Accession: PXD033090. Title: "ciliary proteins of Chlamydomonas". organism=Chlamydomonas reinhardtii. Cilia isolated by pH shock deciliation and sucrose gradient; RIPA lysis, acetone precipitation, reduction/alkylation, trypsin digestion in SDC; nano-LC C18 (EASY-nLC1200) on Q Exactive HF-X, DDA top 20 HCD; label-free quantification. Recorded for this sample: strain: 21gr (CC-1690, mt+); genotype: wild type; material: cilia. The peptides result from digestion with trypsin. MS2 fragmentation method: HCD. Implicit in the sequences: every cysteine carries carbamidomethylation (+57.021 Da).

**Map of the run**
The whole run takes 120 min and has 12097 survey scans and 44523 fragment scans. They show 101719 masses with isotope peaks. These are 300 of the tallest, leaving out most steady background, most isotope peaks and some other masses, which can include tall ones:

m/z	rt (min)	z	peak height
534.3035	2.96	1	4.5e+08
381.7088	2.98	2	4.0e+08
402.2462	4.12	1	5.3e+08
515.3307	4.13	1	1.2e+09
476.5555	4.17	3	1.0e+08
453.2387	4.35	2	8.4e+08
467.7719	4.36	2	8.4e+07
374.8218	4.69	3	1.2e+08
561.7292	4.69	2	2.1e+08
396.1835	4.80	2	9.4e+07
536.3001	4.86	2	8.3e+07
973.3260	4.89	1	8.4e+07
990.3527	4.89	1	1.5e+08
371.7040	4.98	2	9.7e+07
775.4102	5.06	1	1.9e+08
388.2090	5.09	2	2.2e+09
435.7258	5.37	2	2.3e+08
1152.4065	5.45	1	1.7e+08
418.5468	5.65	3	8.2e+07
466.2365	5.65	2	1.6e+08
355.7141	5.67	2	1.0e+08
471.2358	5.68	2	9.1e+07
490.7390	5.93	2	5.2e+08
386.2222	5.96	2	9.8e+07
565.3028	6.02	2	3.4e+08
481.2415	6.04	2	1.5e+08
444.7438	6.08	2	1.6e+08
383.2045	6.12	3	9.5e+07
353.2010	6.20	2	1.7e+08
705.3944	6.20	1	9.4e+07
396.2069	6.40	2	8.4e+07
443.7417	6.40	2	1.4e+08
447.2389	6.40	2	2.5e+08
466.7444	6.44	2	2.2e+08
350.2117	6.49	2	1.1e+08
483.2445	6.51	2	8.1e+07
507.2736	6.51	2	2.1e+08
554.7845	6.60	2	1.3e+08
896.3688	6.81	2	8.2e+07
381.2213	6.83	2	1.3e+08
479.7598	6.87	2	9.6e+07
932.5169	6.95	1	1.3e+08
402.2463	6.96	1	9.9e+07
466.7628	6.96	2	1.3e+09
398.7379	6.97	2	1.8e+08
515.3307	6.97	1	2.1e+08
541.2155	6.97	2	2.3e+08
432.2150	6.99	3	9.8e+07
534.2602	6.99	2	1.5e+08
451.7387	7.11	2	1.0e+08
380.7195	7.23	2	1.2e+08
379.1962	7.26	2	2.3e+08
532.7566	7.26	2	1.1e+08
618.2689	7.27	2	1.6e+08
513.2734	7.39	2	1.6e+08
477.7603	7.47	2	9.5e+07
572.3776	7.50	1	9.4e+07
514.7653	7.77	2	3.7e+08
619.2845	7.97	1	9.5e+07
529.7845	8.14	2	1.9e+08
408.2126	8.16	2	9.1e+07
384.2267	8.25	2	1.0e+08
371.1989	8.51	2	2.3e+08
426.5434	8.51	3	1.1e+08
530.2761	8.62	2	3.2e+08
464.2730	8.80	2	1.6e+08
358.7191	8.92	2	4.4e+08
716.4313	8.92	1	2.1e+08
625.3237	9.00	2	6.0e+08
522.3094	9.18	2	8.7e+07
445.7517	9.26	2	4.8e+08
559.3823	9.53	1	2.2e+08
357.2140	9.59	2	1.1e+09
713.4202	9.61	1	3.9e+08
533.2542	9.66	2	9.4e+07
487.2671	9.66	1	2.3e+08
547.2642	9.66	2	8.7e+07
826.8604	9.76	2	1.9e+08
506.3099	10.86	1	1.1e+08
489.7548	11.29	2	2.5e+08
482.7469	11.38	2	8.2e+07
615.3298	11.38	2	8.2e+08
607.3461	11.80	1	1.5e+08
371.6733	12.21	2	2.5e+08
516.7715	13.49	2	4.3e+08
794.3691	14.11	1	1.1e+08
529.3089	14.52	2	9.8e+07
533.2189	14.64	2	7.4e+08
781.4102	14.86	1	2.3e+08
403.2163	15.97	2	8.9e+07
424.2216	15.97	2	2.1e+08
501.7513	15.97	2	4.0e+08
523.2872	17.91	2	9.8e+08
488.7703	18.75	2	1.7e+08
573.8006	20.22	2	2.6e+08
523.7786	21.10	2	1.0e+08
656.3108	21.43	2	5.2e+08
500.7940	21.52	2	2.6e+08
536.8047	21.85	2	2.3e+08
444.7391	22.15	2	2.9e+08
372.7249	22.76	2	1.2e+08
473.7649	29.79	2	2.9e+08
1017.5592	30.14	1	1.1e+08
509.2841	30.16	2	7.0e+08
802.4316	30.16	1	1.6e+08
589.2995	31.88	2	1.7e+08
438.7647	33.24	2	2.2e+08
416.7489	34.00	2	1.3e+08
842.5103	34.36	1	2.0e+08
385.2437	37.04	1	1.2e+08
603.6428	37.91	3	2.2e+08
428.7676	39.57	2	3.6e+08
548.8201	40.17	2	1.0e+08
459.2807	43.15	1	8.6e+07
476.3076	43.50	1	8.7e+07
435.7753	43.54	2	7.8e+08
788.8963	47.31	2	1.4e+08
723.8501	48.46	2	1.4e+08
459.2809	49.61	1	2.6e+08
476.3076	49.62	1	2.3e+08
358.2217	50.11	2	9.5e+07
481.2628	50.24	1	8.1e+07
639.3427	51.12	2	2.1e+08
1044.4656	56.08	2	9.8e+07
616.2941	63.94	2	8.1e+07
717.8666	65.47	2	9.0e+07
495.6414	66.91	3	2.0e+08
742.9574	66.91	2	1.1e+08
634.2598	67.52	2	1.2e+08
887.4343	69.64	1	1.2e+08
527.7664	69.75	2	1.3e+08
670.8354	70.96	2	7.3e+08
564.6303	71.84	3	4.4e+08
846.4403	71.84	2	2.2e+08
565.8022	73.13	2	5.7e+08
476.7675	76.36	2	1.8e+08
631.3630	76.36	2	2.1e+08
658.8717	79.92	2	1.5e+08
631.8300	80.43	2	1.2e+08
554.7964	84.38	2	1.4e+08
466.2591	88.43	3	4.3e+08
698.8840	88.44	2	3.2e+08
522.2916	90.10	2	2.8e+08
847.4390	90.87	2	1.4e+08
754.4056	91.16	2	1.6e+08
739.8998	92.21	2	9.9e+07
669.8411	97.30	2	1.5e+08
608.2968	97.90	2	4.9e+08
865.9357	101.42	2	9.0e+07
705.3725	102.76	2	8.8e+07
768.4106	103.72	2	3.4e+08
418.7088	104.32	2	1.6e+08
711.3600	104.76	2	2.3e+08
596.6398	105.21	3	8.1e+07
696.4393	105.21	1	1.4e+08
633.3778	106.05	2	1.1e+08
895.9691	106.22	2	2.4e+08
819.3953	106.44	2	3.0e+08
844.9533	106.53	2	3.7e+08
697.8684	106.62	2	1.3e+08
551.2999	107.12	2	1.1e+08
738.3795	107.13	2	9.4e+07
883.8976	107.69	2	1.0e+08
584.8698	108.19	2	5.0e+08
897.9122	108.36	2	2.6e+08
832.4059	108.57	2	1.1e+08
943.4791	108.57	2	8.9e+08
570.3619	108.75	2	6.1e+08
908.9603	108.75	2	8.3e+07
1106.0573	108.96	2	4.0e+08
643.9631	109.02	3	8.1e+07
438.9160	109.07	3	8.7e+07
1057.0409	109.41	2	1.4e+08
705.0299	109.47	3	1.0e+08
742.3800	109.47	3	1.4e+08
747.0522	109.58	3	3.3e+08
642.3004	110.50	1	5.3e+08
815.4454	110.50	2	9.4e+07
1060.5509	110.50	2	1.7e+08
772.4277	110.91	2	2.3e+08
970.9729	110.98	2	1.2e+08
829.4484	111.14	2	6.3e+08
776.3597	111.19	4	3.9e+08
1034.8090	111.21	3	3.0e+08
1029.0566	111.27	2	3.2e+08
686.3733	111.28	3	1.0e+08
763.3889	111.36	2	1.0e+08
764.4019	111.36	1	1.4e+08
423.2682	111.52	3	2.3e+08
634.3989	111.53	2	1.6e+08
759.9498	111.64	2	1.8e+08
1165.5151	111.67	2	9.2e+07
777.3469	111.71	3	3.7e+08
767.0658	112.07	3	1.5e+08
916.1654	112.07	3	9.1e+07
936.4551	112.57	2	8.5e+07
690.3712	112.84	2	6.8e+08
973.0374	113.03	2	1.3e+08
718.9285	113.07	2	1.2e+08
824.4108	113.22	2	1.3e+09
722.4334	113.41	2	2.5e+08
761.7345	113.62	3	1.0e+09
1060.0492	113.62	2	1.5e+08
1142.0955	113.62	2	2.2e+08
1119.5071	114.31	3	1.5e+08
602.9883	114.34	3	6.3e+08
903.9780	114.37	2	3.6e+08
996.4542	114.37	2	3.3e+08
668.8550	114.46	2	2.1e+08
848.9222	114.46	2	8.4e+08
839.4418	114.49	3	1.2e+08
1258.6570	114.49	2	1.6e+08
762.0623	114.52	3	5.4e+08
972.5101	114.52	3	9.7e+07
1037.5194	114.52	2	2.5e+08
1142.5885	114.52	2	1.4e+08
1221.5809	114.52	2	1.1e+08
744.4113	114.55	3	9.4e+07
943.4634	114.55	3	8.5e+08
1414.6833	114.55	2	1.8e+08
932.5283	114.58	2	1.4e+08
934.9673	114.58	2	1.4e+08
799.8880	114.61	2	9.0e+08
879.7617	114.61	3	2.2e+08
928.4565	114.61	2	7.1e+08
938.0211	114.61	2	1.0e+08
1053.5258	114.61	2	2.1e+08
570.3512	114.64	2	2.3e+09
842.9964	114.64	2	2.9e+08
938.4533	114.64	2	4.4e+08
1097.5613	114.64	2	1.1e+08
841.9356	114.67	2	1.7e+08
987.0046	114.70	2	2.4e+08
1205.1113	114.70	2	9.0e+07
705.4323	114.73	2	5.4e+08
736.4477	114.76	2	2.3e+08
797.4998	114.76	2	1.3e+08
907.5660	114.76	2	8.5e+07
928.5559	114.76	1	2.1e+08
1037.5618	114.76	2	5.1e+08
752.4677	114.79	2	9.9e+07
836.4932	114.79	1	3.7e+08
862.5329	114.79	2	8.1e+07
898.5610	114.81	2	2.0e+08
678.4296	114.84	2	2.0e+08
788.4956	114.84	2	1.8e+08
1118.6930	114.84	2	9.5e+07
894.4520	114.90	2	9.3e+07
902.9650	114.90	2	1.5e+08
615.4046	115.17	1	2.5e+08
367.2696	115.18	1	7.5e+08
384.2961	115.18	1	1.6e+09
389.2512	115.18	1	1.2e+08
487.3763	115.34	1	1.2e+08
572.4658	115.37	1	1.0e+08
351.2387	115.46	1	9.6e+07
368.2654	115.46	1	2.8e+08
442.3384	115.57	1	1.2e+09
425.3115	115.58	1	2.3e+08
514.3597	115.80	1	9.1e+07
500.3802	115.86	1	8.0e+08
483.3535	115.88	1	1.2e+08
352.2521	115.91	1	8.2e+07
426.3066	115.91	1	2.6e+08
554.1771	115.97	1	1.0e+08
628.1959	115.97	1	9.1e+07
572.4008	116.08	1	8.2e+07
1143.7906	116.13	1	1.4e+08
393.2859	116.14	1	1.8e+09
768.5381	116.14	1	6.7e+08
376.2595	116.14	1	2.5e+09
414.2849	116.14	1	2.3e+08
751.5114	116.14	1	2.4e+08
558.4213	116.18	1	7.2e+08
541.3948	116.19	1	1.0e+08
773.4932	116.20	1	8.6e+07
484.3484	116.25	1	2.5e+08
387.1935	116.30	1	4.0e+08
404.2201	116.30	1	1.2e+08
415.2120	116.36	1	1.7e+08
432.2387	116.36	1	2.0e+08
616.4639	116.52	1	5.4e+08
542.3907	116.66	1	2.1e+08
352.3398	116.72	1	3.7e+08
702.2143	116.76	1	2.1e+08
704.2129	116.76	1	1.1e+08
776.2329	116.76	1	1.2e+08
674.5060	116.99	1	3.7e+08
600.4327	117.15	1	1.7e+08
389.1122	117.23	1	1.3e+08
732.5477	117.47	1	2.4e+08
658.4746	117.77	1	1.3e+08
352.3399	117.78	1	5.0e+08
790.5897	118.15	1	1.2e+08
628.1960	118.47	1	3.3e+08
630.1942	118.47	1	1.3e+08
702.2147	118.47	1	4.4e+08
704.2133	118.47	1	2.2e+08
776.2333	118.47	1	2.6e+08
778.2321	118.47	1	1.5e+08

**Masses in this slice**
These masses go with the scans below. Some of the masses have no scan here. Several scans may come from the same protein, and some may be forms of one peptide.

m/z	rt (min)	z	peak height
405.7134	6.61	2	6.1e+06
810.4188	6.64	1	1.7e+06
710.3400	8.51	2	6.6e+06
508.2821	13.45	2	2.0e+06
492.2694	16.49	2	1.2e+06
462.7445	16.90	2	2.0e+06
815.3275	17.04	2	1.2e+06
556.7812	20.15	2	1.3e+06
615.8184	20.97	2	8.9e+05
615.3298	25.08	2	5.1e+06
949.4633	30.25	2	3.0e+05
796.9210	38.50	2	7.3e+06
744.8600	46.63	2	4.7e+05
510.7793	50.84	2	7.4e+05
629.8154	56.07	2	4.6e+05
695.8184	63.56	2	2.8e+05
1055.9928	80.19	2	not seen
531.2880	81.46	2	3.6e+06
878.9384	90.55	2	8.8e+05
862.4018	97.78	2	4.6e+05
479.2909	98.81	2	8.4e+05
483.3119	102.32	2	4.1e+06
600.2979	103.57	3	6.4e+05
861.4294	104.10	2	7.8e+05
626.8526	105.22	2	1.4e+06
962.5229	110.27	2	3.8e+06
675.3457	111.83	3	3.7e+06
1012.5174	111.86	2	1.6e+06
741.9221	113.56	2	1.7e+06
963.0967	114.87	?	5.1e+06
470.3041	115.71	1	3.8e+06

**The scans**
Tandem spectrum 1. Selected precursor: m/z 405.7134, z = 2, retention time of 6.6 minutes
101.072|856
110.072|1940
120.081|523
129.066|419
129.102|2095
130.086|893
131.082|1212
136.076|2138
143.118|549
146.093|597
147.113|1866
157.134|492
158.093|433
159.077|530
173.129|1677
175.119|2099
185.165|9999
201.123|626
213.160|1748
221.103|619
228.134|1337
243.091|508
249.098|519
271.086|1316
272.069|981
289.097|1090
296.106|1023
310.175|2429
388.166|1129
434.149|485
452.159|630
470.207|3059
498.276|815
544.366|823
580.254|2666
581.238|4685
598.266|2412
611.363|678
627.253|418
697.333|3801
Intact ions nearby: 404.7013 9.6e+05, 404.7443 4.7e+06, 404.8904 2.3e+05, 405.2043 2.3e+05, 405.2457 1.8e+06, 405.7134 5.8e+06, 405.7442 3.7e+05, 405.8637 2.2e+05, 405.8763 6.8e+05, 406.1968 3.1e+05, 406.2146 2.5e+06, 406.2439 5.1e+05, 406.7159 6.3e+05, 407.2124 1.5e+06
Proposed sequence: LGGCLYK
Chance of being right: 85%
Competing matches: another sequence or form, 15%
From: Uncharacterized protein (CHLRE_01g032950v5, A8HQQ2)
Peak identities: 147.11 -> y1 | 310.18 -> y2 | 697.33 -> y6 | 228.13 -> b3 | 388.17 -> b4 | 129.10 -> y1-H2O | 130.09 -> y1-NH3 | 143.12 -> a2 | 136.08 -> imm Y

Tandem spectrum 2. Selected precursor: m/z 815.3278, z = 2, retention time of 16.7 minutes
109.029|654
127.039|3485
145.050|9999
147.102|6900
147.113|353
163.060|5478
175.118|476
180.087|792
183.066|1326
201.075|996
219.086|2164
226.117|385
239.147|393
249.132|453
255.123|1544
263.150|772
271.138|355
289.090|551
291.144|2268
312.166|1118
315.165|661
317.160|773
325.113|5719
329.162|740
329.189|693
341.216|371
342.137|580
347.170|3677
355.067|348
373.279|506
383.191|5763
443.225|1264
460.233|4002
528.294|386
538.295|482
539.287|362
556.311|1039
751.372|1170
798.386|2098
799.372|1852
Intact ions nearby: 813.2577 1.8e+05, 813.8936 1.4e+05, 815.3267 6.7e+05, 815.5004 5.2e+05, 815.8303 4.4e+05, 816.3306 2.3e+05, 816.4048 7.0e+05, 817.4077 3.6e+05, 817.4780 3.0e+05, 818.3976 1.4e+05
Proposed sequence: no confident match

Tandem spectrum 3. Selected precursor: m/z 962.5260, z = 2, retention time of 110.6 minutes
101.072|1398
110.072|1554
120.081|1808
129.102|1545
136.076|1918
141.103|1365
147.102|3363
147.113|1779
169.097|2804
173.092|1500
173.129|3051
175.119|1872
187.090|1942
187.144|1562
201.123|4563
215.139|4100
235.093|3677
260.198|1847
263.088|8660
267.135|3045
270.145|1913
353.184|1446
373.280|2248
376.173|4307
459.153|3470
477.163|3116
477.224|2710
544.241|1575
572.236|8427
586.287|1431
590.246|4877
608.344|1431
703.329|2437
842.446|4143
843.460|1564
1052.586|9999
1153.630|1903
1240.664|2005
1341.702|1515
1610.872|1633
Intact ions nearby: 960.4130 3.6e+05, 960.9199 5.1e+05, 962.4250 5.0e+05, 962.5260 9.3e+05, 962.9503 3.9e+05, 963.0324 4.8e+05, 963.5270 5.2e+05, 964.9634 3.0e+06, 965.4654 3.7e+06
Proposed sequence: SLLPATTSTPLPTAGGGGGIR
Chance of being right: 90%
From: Uncharacterized protein (CHLRE_07g354850v5, A0A2K3DLM1)
Peak identities: 175.12 -> y1 | 842.45 -> y10 | 1052.59 -> y12 | 1153.63 -> y13 | 1240.66 -> y14 | 1341.70 -> y15 | 201.12 -> b2 | 173.13 -> a2 | 270.15 -> internal PAT

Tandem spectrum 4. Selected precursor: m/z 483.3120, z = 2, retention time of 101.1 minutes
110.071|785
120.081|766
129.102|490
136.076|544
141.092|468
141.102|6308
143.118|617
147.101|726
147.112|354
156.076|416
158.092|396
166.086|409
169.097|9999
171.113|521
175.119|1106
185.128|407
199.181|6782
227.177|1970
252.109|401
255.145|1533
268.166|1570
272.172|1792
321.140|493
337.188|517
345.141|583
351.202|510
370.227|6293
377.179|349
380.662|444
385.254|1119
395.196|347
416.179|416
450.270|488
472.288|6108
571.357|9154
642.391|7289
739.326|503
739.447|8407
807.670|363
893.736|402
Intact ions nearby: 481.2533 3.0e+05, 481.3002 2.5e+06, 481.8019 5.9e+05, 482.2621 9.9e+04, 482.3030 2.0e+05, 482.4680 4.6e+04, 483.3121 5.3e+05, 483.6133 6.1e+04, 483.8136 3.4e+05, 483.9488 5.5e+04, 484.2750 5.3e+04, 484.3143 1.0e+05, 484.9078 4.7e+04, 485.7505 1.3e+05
Proposed sequence: LLPAVSIPR
Chance of being right: 99%
From: Uncharacterized protein (CHLRE_03g176600v5, A0A2K3DXH3)
Peak identities: 175.12 -> y1 | 272.17 -> y2 | 385.25 -> y3 | 472.29 -> y4 | 571.36 -> y5 | 642.39 -> y6 | 739.45 -> y7 | 370.23 -> y7++ | 227.18 -> b2 | 158.09 -> y1-NH3 | 255.15 -> y2-NH3 | 199.18 -> a2 | 141.10 -> internal PA-CO | 143.12 -> internal AV-CO | 169.10 -> internal PA | 171.11 -> internal AV | 268.17 -> internal PAV

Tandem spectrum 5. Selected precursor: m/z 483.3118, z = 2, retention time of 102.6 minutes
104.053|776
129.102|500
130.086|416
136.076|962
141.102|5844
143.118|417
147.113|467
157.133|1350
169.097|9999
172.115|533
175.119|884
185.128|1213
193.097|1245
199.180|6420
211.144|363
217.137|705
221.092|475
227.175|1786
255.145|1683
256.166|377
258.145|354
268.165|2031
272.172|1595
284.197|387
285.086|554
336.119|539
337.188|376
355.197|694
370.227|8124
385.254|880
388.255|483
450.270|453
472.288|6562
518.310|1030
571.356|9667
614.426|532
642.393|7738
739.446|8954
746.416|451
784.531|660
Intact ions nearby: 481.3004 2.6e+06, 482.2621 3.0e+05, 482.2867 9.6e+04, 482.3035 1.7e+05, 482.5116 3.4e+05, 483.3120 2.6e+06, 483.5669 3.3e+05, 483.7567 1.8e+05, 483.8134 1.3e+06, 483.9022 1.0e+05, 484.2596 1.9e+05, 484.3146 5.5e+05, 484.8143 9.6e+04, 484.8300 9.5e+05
The same precursor as scan 4, but 2 min later. Shared peaks include scan 4's y1, y2, y3, y4, y5, y6, y7 and y7++.
Proposed sequence: LLPAVSIPR
Chance of being right: 99%
From: Uncharacterized protein (CHLRE_03g176600v5, A0A2K3DXH3)
Peak identities: 175.12 -> y1 | 272.17 -> y2 | 385.25 -> y3 | 472.29 -> y4 | 571.36 -> y5 | 642.39 -> y6 | 739.45 -> y7 | 370.23 -> y7++ | 227.18 -> b2 | 255.15 -> y2-NH3 | 199.18 -> a2 | 141.10 -> internal PA-CO | 169.10 -> internal PA | 211.14 -> internal LP | 258.15 -> internal AVS | 268.17 -> internal PAV | 355.20 -> internal PAVS

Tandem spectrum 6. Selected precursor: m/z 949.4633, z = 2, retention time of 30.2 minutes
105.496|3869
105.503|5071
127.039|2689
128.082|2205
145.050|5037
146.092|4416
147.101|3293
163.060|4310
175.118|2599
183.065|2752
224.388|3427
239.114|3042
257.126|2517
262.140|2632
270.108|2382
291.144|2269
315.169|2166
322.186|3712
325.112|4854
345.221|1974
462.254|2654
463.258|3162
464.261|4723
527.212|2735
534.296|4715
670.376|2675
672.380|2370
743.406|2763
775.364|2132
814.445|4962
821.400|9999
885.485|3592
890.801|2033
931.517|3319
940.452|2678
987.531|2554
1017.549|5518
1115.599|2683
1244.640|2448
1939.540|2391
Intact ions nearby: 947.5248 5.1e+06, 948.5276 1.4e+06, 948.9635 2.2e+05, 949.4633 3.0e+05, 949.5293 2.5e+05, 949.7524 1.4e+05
Proposed sequence: QQPGDQEQTAAAGGAAAAVR via the M+1 peak
Chance of being right: 85%
Competing matches: another sequence or form, 15%
From: Uncharacterized protein (CHLRE_07g354850v5, A0A2K3DLM1)
Peak identities: 175.12 -> y1 | 345.22 -> y3 | 672.38 -> y8 | 743.41 -> y9 | 814.45 -> y10 | 885.49 -> y11 | 257.13 -> b2 | 239.11 -> b2-H2O | 940.45 -> prec-NH3++

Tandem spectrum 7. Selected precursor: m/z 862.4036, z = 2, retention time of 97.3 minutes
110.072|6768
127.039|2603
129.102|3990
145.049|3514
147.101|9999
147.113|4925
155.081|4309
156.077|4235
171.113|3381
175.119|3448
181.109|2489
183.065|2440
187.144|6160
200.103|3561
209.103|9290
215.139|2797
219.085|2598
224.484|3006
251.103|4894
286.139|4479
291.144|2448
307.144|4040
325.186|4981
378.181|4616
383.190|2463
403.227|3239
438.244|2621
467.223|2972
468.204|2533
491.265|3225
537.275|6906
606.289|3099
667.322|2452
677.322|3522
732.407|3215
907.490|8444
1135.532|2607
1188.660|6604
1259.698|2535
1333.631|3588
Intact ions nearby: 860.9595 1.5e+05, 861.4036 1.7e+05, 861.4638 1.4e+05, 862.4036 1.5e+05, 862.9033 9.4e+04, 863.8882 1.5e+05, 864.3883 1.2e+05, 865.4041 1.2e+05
Proposed sequence: QAGLDSTCTLADIACK
Chance of being right: 90%
From: Uncharacterized protein (CHLRE_16g648950v5, A0A2K3CSR5)
Peak identities: 147.11 -> y1 | 307.14 -> y2 | 378.18 -> y3 | 491.27 -> y4 | 606.29 -> y5 | 677.32 -> y6 | 200.10 -> b2 | 129.10 -> y1-H2O | 467.22 -> b5-H2O | 468.20 -> b5-NH3 | 286.14 -> internal GLD

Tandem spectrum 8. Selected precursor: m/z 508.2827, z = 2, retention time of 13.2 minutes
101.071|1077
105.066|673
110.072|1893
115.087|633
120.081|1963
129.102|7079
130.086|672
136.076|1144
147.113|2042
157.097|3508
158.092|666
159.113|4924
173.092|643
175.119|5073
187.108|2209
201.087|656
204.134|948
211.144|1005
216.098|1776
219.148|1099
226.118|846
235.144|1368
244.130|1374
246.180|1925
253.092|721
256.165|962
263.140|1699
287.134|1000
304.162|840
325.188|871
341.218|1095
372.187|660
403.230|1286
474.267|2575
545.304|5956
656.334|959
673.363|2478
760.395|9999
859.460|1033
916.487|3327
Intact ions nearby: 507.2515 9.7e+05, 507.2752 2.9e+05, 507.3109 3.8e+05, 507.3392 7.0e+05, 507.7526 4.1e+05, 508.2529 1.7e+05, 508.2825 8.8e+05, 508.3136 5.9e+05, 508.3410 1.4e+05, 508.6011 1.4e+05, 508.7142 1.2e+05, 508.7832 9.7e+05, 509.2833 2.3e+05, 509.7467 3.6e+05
Proposed sequence: VGVSQAAVER
Chance of being right: 99%
From: Uncharacterized protein (CHLRE_07g354850v5, A0A2K3DLM1)
Peak identities: 175.12 -> y1 | 304.16 -> y2 | 403.23 -> y3 | 474.27 -> y4 | 545.30 -> y5 | 673.36 -> y6 | 760.40 -> y7 | 859.46 -> y8 | 916.49 -> y9 | 157.10 -> b2 | 256.17 -> b3 | 158.09 -> y1-NH3 | 287.13 -> y2-NH3 | 656.33 -> y6-NH3 | 372.19 -> y7-NH3++ | 325.19 -> b4-H2O | 129.10 -> a2 | 159.11 -> internal VS-CO | 187.11 -> internal VS | 216.10 -> internal SQ | 226.12 -> internal GVS-H2O | 244.13 -> internal GVS | 101.07 -> imm Q

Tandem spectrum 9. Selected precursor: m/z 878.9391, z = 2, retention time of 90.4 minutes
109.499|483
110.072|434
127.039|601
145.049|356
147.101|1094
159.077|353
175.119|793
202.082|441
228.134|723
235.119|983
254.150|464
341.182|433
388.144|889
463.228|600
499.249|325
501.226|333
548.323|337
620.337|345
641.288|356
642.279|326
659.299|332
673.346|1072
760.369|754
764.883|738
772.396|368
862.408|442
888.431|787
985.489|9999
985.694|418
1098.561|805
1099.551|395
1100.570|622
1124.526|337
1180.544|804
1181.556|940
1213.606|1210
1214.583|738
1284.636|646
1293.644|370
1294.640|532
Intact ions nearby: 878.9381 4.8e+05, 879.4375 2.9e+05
Proposed sequence: GTLNSADIPGASPGCLAR
Chance of being right: 99%
From: Uncharacterized protein (CHLRE_03g176600v5, A0A2K3DXH3)
Peak identities: 175.12 -> y1 | 673.35 -> y6 | 760.37 -> y7 | 888.43 -> y9 | 985.49 -> y10 | 1098.56 -> y11 | 1213.61 -> y12 | 1284.64 -> y13 | 159.08 -> b2 | 659.30 -> b7 | 772.40 -> b8 | 254.15 -> b3-H2O | 641.29 -> b7-H2O | 642.28 -> b7-NH3 | 202.08 -> internal NS | 228.13 -> internal LN | 388.14 -> internal NSAD

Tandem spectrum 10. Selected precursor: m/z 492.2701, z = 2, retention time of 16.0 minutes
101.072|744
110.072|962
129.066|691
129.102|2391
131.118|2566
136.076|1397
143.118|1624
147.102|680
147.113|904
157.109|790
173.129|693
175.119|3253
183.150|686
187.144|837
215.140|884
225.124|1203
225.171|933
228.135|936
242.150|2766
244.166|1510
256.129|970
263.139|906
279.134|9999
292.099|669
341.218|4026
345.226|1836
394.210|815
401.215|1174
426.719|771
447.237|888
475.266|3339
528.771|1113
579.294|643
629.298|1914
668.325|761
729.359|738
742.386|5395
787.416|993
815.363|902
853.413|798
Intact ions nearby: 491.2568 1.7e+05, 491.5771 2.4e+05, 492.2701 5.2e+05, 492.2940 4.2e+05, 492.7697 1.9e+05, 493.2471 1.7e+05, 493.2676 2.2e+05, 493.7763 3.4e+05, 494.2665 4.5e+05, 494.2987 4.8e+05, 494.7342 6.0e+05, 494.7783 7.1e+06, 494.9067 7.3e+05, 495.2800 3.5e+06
Proposed sequence: LQINNPER
Chance of being right: 98%
From: Uncharacterized protein (CHLRE_07g354850v5, A0A2K3DLM1)
Peak identities: 175.12 -> y1 | 401.22 -> y3 | 629.30 -> y5 | 742.39 -> y6 | 242.15 -> b2 | 157.11 -> y1-H2O | 853.41 -> y7-NH3 | 426.72 -> y7-H2O++ | 225.12 -> b2-NH3 | 101.07 -> imm Q

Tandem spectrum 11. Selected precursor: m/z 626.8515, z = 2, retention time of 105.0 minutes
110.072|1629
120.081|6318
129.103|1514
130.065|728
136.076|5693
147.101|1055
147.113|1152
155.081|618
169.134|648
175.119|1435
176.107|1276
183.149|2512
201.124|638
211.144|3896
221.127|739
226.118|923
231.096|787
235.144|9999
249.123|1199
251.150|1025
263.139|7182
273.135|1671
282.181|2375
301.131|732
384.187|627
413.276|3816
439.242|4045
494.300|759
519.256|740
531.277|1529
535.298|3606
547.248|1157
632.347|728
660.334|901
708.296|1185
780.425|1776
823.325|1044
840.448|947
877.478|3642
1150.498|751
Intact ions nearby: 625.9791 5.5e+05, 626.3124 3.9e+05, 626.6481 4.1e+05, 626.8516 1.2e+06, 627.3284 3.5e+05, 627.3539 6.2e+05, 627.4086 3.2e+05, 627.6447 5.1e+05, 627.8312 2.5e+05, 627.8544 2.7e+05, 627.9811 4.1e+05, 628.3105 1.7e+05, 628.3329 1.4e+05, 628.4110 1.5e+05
Proposed sequence: YVLPGASAYLAK
Chance of being right: 90%
From: Uncharacterized protein (CHLRE_03g176600v5, A0A2K3DXH3)
Peak identities: 147.11 -> y1 | 494.30 -> y4 | 780.43 -> y8 | 877.48 -> y9 | 439.24 -> y9++ | 263.14 -> b2 | 129.10 -> y1-H2O | 201.12 -> y2-NH3 | 235.14 -> a2 | 155.08 -> internal PG | 183.15 -> internal LP-CO | 211.14 -> internal LP | 226.12 -> internal PGA | 384.19 -> internal PGASA | 547.25 -> internal PGASAY | 136.08 -> imm Y

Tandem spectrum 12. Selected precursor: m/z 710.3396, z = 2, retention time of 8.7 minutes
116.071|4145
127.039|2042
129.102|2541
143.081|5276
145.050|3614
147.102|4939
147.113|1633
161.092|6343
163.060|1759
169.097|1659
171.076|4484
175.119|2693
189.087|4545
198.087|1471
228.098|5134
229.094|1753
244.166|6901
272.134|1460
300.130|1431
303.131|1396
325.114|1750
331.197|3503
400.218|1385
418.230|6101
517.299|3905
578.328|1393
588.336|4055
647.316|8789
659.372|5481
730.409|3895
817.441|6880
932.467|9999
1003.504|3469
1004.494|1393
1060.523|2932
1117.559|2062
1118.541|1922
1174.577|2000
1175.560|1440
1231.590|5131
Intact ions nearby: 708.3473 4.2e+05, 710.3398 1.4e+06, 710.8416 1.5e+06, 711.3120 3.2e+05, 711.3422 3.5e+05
Proposed sequence: STGGGGADSAAAVSSPK
Chance of being right: 99%
From: Uncharacterized protein (CHLRE_03g176600v5, A0A2K3DXH3)
Peak identities: 147.11 -> y1 | 244.17 -> y2 | 331.20 -> y3 | 418.23 -> y4 | 517.30 -> y5 | 588.34 -> y6 | 659.37 -> y7 | 730.41 -> y8 | 817.44 -> y9 | 932.47 -> y10 | 1003.50 -> y11 | 1060.52 -> y12 | 1117.56 -> y13 | 1174.58 -> y14 | 1231.59 -> y15 | 189.09 -> b2 | 303.13 -> b4 | 129.10 -> y1-H2O | 400.22 -> y4-H2O | 171.08 -> b2-H2O | 228.10 -> b3-H2O | 161.09 -> a2 | 143.08 -> internal AA | 229.09 -> internal GGGG

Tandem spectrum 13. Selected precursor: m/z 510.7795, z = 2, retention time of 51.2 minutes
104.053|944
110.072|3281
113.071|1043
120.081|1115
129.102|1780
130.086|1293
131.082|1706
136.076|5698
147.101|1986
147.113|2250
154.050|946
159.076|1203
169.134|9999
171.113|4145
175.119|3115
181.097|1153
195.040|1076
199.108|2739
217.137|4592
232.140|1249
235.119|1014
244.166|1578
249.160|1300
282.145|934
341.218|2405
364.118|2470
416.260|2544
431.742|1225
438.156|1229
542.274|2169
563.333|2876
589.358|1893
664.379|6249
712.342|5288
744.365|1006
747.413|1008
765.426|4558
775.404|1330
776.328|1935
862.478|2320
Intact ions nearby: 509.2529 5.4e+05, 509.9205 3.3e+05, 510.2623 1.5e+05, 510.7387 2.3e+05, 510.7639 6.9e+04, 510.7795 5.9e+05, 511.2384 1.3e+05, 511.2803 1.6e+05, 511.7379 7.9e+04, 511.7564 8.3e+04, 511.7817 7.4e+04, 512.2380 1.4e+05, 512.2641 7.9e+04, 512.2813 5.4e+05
Proposed sequence: ASPTTFALGR
Chance of being right: 99%
From: Uncharacterized protein (CHLRE_03g176600v5, A0A2K3DXH3)
Peak identities: 175.12 -> y1 | 232.14 -> y2 | 416.26 -> y4 | 563.33 -> y5 | 664.38 -> y6 | 765.43 -> y7 | 862.48 -> y8 | 431.74 -> y8++ | 159.08 -> b2 | 747.41 -> y7-H2O | 131.08 -> a2 | 120.08 -> imm F

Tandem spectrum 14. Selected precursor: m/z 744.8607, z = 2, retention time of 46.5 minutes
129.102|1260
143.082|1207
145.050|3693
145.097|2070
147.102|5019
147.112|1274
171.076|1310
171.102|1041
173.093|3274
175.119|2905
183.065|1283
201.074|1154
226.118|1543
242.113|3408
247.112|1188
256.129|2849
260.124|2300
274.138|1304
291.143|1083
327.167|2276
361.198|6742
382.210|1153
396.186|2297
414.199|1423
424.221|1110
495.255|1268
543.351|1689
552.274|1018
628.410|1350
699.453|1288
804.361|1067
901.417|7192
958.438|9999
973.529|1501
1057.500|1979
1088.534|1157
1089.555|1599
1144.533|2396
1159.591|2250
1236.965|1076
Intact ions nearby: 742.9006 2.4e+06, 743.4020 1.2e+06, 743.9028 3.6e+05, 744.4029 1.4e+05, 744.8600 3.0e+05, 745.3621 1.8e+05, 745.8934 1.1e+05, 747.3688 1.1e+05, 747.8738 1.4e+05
Proposed sequence: TATASVGPGPSSDWR
Chance of being right: 99%
From: Uncharacterized protein (CHLRE_07g354850v5, A0A2K3DLM1)
Peak identities: 175.12 -> y1 | 361.20 -> y2 | 804.36 -> y7 | 901.42 -> y8 | 958.44 -> y9 | 1057.50 -> y10 | 1144.53 -> y11 | 173.09 -> b2 | 274.14 -> b3 | 256.13 -> b3-H2O | 327.17 -> b4-H2O | 414.20 -> b5-H2O | 145.10 -> a2 | 242.11 -> internal GPS | 260.12 -> internal TAS

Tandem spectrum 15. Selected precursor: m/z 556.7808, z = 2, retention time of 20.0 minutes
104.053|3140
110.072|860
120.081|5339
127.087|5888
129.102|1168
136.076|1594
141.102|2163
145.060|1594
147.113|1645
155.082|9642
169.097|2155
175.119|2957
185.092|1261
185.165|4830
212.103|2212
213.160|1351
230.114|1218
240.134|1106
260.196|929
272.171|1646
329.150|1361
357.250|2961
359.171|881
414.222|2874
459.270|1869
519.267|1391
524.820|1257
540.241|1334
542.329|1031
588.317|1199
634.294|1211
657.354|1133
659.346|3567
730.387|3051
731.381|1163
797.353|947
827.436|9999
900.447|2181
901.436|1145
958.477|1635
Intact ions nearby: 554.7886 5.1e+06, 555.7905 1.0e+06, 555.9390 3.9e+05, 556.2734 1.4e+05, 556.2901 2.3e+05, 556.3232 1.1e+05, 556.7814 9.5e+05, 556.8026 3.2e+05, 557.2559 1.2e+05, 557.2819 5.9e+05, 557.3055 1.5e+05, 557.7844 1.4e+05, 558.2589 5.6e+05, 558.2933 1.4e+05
Proposed sequence: GPMPAAEAAAAR
Chance of being right: 99%
From: Uncharacterized protein (CHLRE_07g354850v5, A0A2K3DLM1)
Peak identities: 175.12 -> y1 | 459.27 -> y5 | 659.35 -> y7 | 730.39 -> y8 | 827.44 -> y9 | 414.22 -> y9++ | 958.48 -> y10 | 155.08 -> b2 | 519.27 -> y11-H2O++ | 127.09 -> a2 | 141.10 -> internal PA-CO | 169.10 -> internal PA | 240.13 -> internal PAA | 104.05 -> imm M

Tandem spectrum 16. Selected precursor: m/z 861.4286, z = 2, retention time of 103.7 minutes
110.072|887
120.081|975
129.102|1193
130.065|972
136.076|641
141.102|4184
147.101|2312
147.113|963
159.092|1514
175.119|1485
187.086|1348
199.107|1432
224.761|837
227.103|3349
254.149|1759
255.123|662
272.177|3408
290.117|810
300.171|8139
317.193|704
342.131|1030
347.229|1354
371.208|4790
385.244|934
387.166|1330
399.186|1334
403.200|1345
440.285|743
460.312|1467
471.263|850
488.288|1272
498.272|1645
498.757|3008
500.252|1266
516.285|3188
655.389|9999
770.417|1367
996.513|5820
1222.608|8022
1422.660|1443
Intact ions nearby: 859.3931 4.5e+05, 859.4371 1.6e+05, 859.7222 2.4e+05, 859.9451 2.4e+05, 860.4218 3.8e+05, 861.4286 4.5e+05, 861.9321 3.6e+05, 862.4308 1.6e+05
Proposed sequence: LWAEPEPEDPAAVAAR
Chance of being right: 99%
From: Uncharacterized protein (CHLRE_07g354850v5, A0A2K3DLM1)
Peak identities: 175.12 -> y1 | 317.19 -> y3 | 655.39 -> y7 | 770.42 -> y8 | 996.51 -> y10 | 498.76 -> y10++ | 1222.61 -> y12 | 300.17 -> b2 | 371.21 -> b3 | 500.25 -> b4 | 272.18 -> a2 | 199.11 -> internal EP-CO | 227.10 -> internal EP | 342.13 -> internal PED | 387.17 -> internal WAE | 159.09 -> imm W

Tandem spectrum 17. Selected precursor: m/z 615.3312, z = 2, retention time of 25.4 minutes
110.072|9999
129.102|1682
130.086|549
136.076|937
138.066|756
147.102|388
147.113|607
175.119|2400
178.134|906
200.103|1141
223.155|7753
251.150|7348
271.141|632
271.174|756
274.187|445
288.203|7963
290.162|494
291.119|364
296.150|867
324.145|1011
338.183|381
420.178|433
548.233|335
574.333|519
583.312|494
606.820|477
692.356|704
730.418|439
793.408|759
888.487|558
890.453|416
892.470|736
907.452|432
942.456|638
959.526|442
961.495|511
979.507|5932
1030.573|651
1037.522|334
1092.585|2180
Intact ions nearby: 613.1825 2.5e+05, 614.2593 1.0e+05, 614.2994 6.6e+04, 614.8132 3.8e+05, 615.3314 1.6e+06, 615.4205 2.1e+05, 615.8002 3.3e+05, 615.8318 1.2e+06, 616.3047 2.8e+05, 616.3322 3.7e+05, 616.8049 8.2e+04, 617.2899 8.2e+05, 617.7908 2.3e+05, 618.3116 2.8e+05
Proposed sequence: HLSSLTTSDIR
Chance of being right: 99%
From: Uncharacterized protein (CHLRE_03g176600v5, A0A2K3DXH3)
Peak identities: 175.12 -> y1 | 288.20 -> y2 | 692.36 -> y6 | 892.47 -> y8 | 979.51 -> y9 | 1092.59 -> y10 | 251.15 -> b2 | 338.18 -> b3 | 942.46 -> b9 | 271.17 -> y2-NH3 | 961.50 -> y9-H2O | 1037.52 -> b10-H2O | 223.16 -> a2 | 606.82 -> prec-NH3++ | 110.07 -> imm H

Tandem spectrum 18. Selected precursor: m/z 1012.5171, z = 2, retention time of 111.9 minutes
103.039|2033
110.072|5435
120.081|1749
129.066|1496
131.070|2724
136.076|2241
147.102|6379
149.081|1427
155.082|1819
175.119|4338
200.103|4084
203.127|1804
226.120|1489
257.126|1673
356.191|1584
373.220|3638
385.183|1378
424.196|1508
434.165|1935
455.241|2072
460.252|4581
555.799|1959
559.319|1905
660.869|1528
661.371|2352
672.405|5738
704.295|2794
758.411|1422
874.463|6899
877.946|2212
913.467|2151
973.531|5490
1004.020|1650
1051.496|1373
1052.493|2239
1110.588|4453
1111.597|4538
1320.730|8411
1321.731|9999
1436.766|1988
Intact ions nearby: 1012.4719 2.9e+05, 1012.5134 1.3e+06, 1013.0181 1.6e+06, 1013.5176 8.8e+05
Proposed sequence: AGAAGGGFDPLHVSDIVSPTR
Chance of being right: 99%
From: Uncharacterized protein (CHLRE_03g176600v5, A0A2K3DXH3)
Peak identities: 175.12 -> y1 | 373.22 -> y3 | 460.25 -> y4 | 559.32 -> y5 | 672.41 -> y6 | 874.46 -> y8 | 973.53 -> y9 | 1110.59 -> y10 | 555.80 -> y10++ | 1320.73 -> y12 | 660.87 -> y12++ | 129.07 -> b2 | 200.10 -> b3 | 385.18 -> b6 | 704.30 -> b9 | 1051.50 -> b12 | 356.19 -> y3-NH3 | 424.20 -> b7-H2O | 257.13 -> internal GAAG | 110.07 -> imm H | 120.08 -> imm F | 661.37 -> y12++ isotope | 1111.60 -> y10 isotope | 1321.73 -> y12 isotope

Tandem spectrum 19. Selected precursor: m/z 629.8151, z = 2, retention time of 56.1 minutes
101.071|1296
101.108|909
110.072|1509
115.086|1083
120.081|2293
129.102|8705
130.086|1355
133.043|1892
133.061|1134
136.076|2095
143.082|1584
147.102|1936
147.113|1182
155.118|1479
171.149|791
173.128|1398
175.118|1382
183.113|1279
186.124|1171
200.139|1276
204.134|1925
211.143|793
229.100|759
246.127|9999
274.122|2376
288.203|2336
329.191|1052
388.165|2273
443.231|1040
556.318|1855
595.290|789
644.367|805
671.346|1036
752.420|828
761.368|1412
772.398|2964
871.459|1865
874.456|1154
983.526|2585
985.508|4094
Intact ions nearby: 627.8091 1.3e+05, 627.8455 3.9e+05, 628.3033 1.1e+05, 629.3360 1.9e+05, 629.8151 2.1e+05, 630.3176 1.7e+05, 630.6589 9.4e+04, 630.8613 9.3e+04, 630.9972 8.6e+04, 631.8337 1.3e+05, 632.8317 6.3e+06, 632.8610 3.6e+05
Proposed sequence: CLNVTDINGPR
Chance of being right: 99%
From: Uncharacterized protein (CHLRE_03g176600v5, A0A2K3DXH3)
Peak identities: 175.12 -> y1 | 329.19 -> y3 | 443.23 -> y4 | 556.32 -> y5 | 671.35 -> y6 | 772.40 -> y7 | 871.46 -> y8 | 985.51 -> y9 | 274.12 -> b2 | 388.17 -> b3 | 133.04 -> a1 | 246.13 -> a2

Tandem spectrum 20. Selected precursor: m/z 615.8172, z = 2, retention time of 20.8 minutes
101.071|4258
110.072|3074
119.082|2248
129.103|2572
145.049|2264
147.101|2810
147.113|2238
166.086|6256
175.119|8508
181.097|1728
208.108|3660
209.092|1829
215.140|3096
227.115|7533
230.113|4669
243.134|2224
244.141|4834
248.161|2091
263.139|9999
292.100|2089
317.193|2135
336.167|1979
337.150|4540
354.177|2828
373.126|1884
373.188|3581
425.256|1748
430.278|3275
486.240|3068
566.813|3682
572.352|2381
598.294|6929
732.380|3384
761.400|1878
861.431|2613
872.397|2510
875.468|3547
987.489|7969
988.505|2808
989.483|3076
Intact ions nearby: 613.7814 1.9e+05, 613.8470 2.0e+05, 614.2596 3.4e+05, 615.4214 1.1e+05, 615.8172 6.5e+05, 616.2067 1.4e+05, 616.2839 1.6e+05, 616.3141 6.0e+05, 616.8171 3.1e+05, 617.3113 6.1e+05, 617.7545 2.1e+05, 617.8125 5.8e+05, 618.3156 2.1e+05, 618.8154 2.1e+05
Proposed sequence: SRPEMAEALAR
Chance of being right: 99%
From: Uncharacterized protein (CHLRE_07g354850v5, A0A2K3DLM1)
Peak identities: 175.12 -> y1 | 430.28 -> y4 | 761.40 -> y7 | 987.49 -> y9 | 244.14 -> b2 | 872.40 -> b8 | 227.12 -> b2-NH3
Likely interfering peptide: LEQECAAIAAR, 2+, precursor 616.31. Ions: 243.13 -> b2 | 317.19 -> y3 | 572.35 -> y6 | 732.38 -> y7 | 861.43 -> y8 | 989.48 -> y9

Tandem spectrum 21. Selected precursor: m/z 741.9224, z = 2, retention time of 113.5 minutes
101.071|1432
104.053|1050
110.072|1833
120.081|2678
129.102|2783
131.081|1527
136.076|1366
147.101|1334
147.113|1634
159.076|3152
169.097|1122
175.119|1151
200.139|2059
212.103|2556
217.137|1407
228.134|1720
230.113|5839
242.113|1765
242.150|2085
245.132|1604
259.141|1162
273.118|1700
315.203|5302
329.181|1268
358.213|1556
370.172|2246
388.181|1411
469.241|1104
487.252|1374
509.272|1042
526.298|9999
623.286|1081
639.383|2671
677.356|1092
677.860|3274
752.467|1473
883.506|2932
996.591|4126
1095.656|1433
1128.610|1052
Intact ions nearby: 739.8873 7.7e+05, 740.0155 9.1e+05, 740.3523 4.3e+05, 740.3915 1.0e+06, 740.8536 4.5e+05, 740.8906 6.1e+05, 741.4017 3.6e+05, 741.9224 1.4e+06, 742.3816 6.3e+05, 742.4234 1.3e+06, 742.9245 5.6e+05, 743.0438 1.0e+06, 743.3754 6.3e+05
Proposed sequence: SATQVIMLLPNPAK
Chance of being right: 99%
From: Uncharacterized protein (CHLRE_16g648950v5, A0A2K3CSR5)
Peak identities: 147.11 -> y1 | 315.20 -> y3 | 526.30 -> y5 | 639.38 -> y6 | 752.47 -> y7 | 883.51 -> y8 | 996.59 -> y9 | 1095.66 -> y10 | 159.08 -> b2 | 388.18 -> b4 | 487.25 -> b5 | 129.10 -> y1-H2O | 200.14 -> y2-H2O | 509.27 -> y5-NH3 | 242.11 -> b3-H2O | 370.17 -> b4-H2O | 469.24 -> b5-H2O | 131.08 -> a2 | 169.10 -> internal PA | 212.10 -> internal PN | 217.14 -> internal IM-CO | 228.13 -> internal QV | 230.11 -> internal TQ | 245.13 -> internal IM | 329.18 -> internal TQV | 358.21 -> internal IML | 101.07 -> imm Q | 104.05 -> imm M

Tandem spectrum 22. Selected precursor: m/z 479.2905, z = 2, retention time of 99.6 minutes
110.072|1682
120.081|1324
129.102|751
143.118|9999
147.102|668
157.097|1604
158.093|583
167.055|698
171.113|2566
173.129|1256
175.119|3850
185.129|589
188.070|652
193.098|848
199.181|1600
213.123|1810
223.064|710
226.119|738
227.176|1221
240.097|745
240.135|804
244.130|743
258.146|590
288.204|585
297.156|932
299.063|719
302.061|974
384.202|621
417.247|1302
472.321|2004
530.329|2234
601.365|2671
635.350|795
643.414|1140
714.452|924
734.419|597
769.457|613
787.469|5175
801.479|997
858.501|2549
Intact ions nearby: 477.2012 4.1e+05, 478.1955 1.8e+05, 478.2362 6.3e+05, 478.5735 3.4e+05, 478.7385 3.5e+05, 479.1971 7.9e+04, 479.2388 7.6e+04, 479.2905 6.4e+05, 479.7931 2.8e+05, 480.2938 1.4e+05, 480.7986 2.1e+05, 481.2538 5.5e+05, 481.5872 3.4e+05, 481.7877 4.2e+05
Proposed sequence: VAGRRTAAR
Chance of being right: 40%
Competing matches: VVSAIAELR, 10%; another sequence or form, 50%
Different peptides fit this precursor.
From: alcohol dehydrogenase (adhE, Q1RS84), if the peptide is right
Peak identities for the first candidate: 175.12 -> y1 | 787.47 -> y7 | 858.50 -> y8 | 171.11 -> b2 | 158.09 -> y1-NH3 | 769.46 -> y7-H2O | 143.12 -> a2 | 226.12 -> internal TAA-H2O | 244.13 -> internal TAA

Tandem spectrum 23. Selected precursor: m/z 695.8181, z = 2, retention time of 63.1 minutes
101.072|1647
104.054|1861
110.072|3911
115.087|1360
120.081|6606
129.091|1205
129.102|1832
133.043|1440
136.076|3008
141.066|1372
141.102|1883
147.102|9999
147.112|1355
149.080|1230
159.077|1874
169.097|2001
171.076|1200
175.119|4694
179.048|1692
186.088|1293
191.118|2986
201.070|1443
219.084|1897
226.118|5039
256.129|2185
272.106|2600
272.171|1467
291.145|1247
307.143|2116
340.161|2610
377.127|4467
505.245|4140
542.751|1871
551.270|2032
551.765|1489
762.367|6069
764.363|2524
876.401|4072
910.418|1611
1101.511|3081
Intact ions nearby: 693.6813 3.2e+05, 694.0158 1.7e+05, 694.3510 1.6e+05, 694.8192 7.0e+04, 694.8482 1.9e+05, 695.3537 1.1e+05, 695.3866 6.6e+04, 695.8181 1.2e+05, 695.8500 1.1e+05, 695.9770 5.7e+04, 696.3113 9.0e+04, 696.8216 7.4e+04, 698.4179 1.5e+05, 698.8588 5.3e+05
Proposed sequence: unidentified

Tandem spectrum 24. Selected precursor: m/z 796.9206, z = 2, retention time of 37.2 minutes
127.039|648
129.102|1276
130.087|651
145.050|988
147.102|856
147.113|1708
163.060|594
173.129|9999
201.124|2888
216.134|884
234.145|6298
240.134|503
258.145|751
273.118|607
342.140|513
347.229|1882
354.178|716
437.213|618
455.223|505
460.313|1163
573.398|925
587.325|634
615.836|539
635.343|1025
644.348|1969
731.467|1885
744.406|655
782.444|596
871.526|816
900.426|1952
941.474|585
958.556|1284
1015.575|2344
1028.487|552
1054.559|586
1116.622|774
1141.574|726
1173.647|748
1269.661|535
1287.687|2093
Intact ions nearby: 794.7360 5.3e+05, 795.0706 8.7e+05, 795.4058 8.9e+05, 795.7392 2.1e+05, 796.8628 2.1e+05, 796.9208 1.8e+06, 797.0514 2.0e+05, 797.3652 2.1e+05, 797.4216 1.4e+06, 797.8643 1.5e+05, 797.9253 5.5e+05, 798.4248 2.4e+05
Proposed sequence: no confident match

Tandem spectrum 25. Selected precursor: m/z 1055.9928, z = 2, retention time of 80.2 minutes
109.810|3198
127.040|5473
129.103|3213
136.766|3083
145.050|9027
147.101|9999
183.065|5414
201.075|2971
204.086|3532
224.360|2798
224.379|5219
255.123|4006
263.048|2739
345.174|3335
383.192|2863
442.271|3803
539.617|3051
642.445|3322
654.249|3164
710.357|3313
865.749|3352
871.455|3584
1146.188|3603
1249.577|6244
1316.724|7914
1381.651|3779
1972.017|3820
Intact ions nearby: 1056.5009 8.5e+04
Proposed sequence: no reliable match

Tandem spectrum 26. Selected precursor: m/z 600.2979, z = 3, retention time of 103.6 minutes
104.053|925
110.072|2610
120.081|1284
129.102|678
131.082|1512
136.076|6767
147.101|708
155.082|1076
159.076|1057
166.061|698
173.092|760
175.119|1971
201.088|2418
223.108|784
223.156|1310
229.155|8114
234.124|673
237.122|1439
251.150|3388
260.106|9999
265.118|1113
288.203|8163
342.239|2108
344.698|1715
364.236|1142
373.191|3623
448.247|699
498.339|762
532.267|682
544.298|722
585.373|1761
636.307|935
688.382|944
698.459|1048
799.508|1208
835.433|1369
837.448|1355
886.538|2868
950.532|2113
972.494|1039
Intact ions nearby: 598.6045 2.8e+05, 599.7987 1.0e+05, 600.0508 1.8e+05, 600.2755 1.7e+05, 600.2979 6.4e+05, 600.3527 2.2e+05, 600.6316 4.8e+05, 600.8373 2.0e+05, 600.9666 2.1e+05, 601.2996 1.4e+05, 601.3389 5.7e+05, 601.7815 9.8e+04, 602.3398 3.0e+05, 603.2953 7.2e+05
Proposed sequence: ASYTYLQHSTFPDIR
Chance of being right: 90%
From: Uncharacterized protein (CHLRE_07g354850v5, A0A2K3DLM1)
Peak identities: 175.12 -> y1 | 288.20 -> y2 | 835.43 -> y7 | 972.49 -> y8 | 159.08 -> b2 | 131.08 -> a2 | 110.07 -> imm H | 120.08 -> imm F | 136.08 -> imm Y

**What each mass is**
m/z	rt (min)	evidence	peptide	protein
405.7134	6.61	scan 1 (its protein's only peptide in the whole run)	LGGCLYK	Uncharacterized protein (A8HQQ2) (rests on one peptide)
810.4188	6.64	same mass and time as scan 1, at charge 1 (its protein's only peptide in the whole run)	LGGCLYK	Uncharacterized protein (A8HQQ2) (rests on one peptide)
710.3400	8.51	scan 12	STGGGGADSAAAVSSPK	Uncharacterized protein (A0A2K3DXH3)
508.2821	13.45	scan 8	VGVSQAAVER	Uncharacterized protein (A0A2K3DLM1)
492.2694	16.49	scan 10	LQINNPER	Uncharacterized protein (A0A2K3DLM1)
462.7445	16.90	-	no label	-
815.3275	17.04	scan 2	no label	-
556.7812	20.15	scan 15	GPMPAAEAAAAR	Uncharacterized protein (A0A2K3DLM1)
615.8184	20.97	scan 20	SRPEMAEALAR	Uncharacterized protein (A0A2K3DLM1)
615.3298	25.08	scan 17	HLSSLTTSDIR	Uncharacterized protein (A0A2K3DXH3)
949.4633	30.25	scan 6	QQPGDQEQTAAAGGAAAAVR via the M+1 peak	Uncharacterized protein (A0A2K3DLM1)
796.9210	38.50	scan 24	no label	-
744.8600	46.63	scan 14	TATASVGPGPSSDWR	Uncharacterized protein (A0A2K3DLM1)
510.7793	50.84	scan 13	ASPTTFALGR	Uncharacterized protein (A0A2K3DXH3)
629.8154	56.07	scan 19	CLNVTDINGPR	Uncharacterized protein (A0A2K3DXH3)
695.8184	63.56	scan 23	no label	-
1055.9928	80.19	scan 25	no label	-
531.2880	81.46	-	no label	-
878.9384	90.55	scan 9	GTLNSADIPGASPGCLAR	Uncharacterized protein (A0A2K3DXH3)
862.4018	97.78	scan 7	QAGLDSTCTLADIACK	Uncharacterized protein (A0A2K3CSR5)
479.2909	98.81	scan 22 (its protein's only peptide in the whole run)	VAGRRTAAR (only a guess)	adhE, if the peptide is right (rests on one peptide)
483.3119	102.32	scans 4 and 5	LLPAVSIPR	Uncharacterized protein (A0A2K3DXH3)
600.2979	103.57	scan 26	ASYTYLQHSTFPDIR	Uncharacterized protein (A0A2K3DLM1)
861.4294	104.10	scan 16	LWAEPEPEDPAAVAAR	Uncharacterized protein (A0A2K3DLM1)
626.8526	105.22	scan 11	YVLPGASAYLAK	Uncharacterized protein (A0A2K3DXH3)
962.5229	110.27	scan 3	SLLPATTSTPLPTAGGGGGIR	Uncharacterized protein (A0A2K3DLM1)
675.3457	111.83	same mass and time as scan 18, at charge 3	AGAAGGGFDPLHVSDIVSPTR	Uncharacterized protein (A0A2K3DXH3)
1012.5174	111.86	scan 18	AGAAGGGFDPLHVSDIVSPTR	Uncharacterized protein (A0A2K3DXH3)
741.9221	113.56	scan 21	SATQVIMLLPNPAK	Uncharacterized protein (A0A2K3CSR5)
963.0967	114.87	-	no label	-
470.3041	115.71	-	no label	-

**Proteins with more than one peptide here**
- Scans 3, 6, 8, 10, 14, 15, 16, 20 and 26: 9 peptides of Uncharacterized protein (CHLRE_07g354850v5, A0A2K3DLM1). These scans cover residues 125-139, 305-337, 647-654, 657-676, 678-692, 987-996, 1110-1125 and 1280-1290 of its 1405 residues.
- Scans 4, 5, 9, 11, 12, 13, 17, 18 and 19: 8 peptides of Uncharacterized protein (CHLRE_03g176600v5, A0A2K3DXH3). These scans cover residues 88-99, 151-176, 261-271, 281-301, 308-318 and 335-362 of its 390 residues.
- Scans 7 and 21: 2 peptides of Uncharacterized protein (CHLRE_16g648950v5, A0A2K3CSR5). These scans cover residues 34-49 and 414-427 of its 494 residues.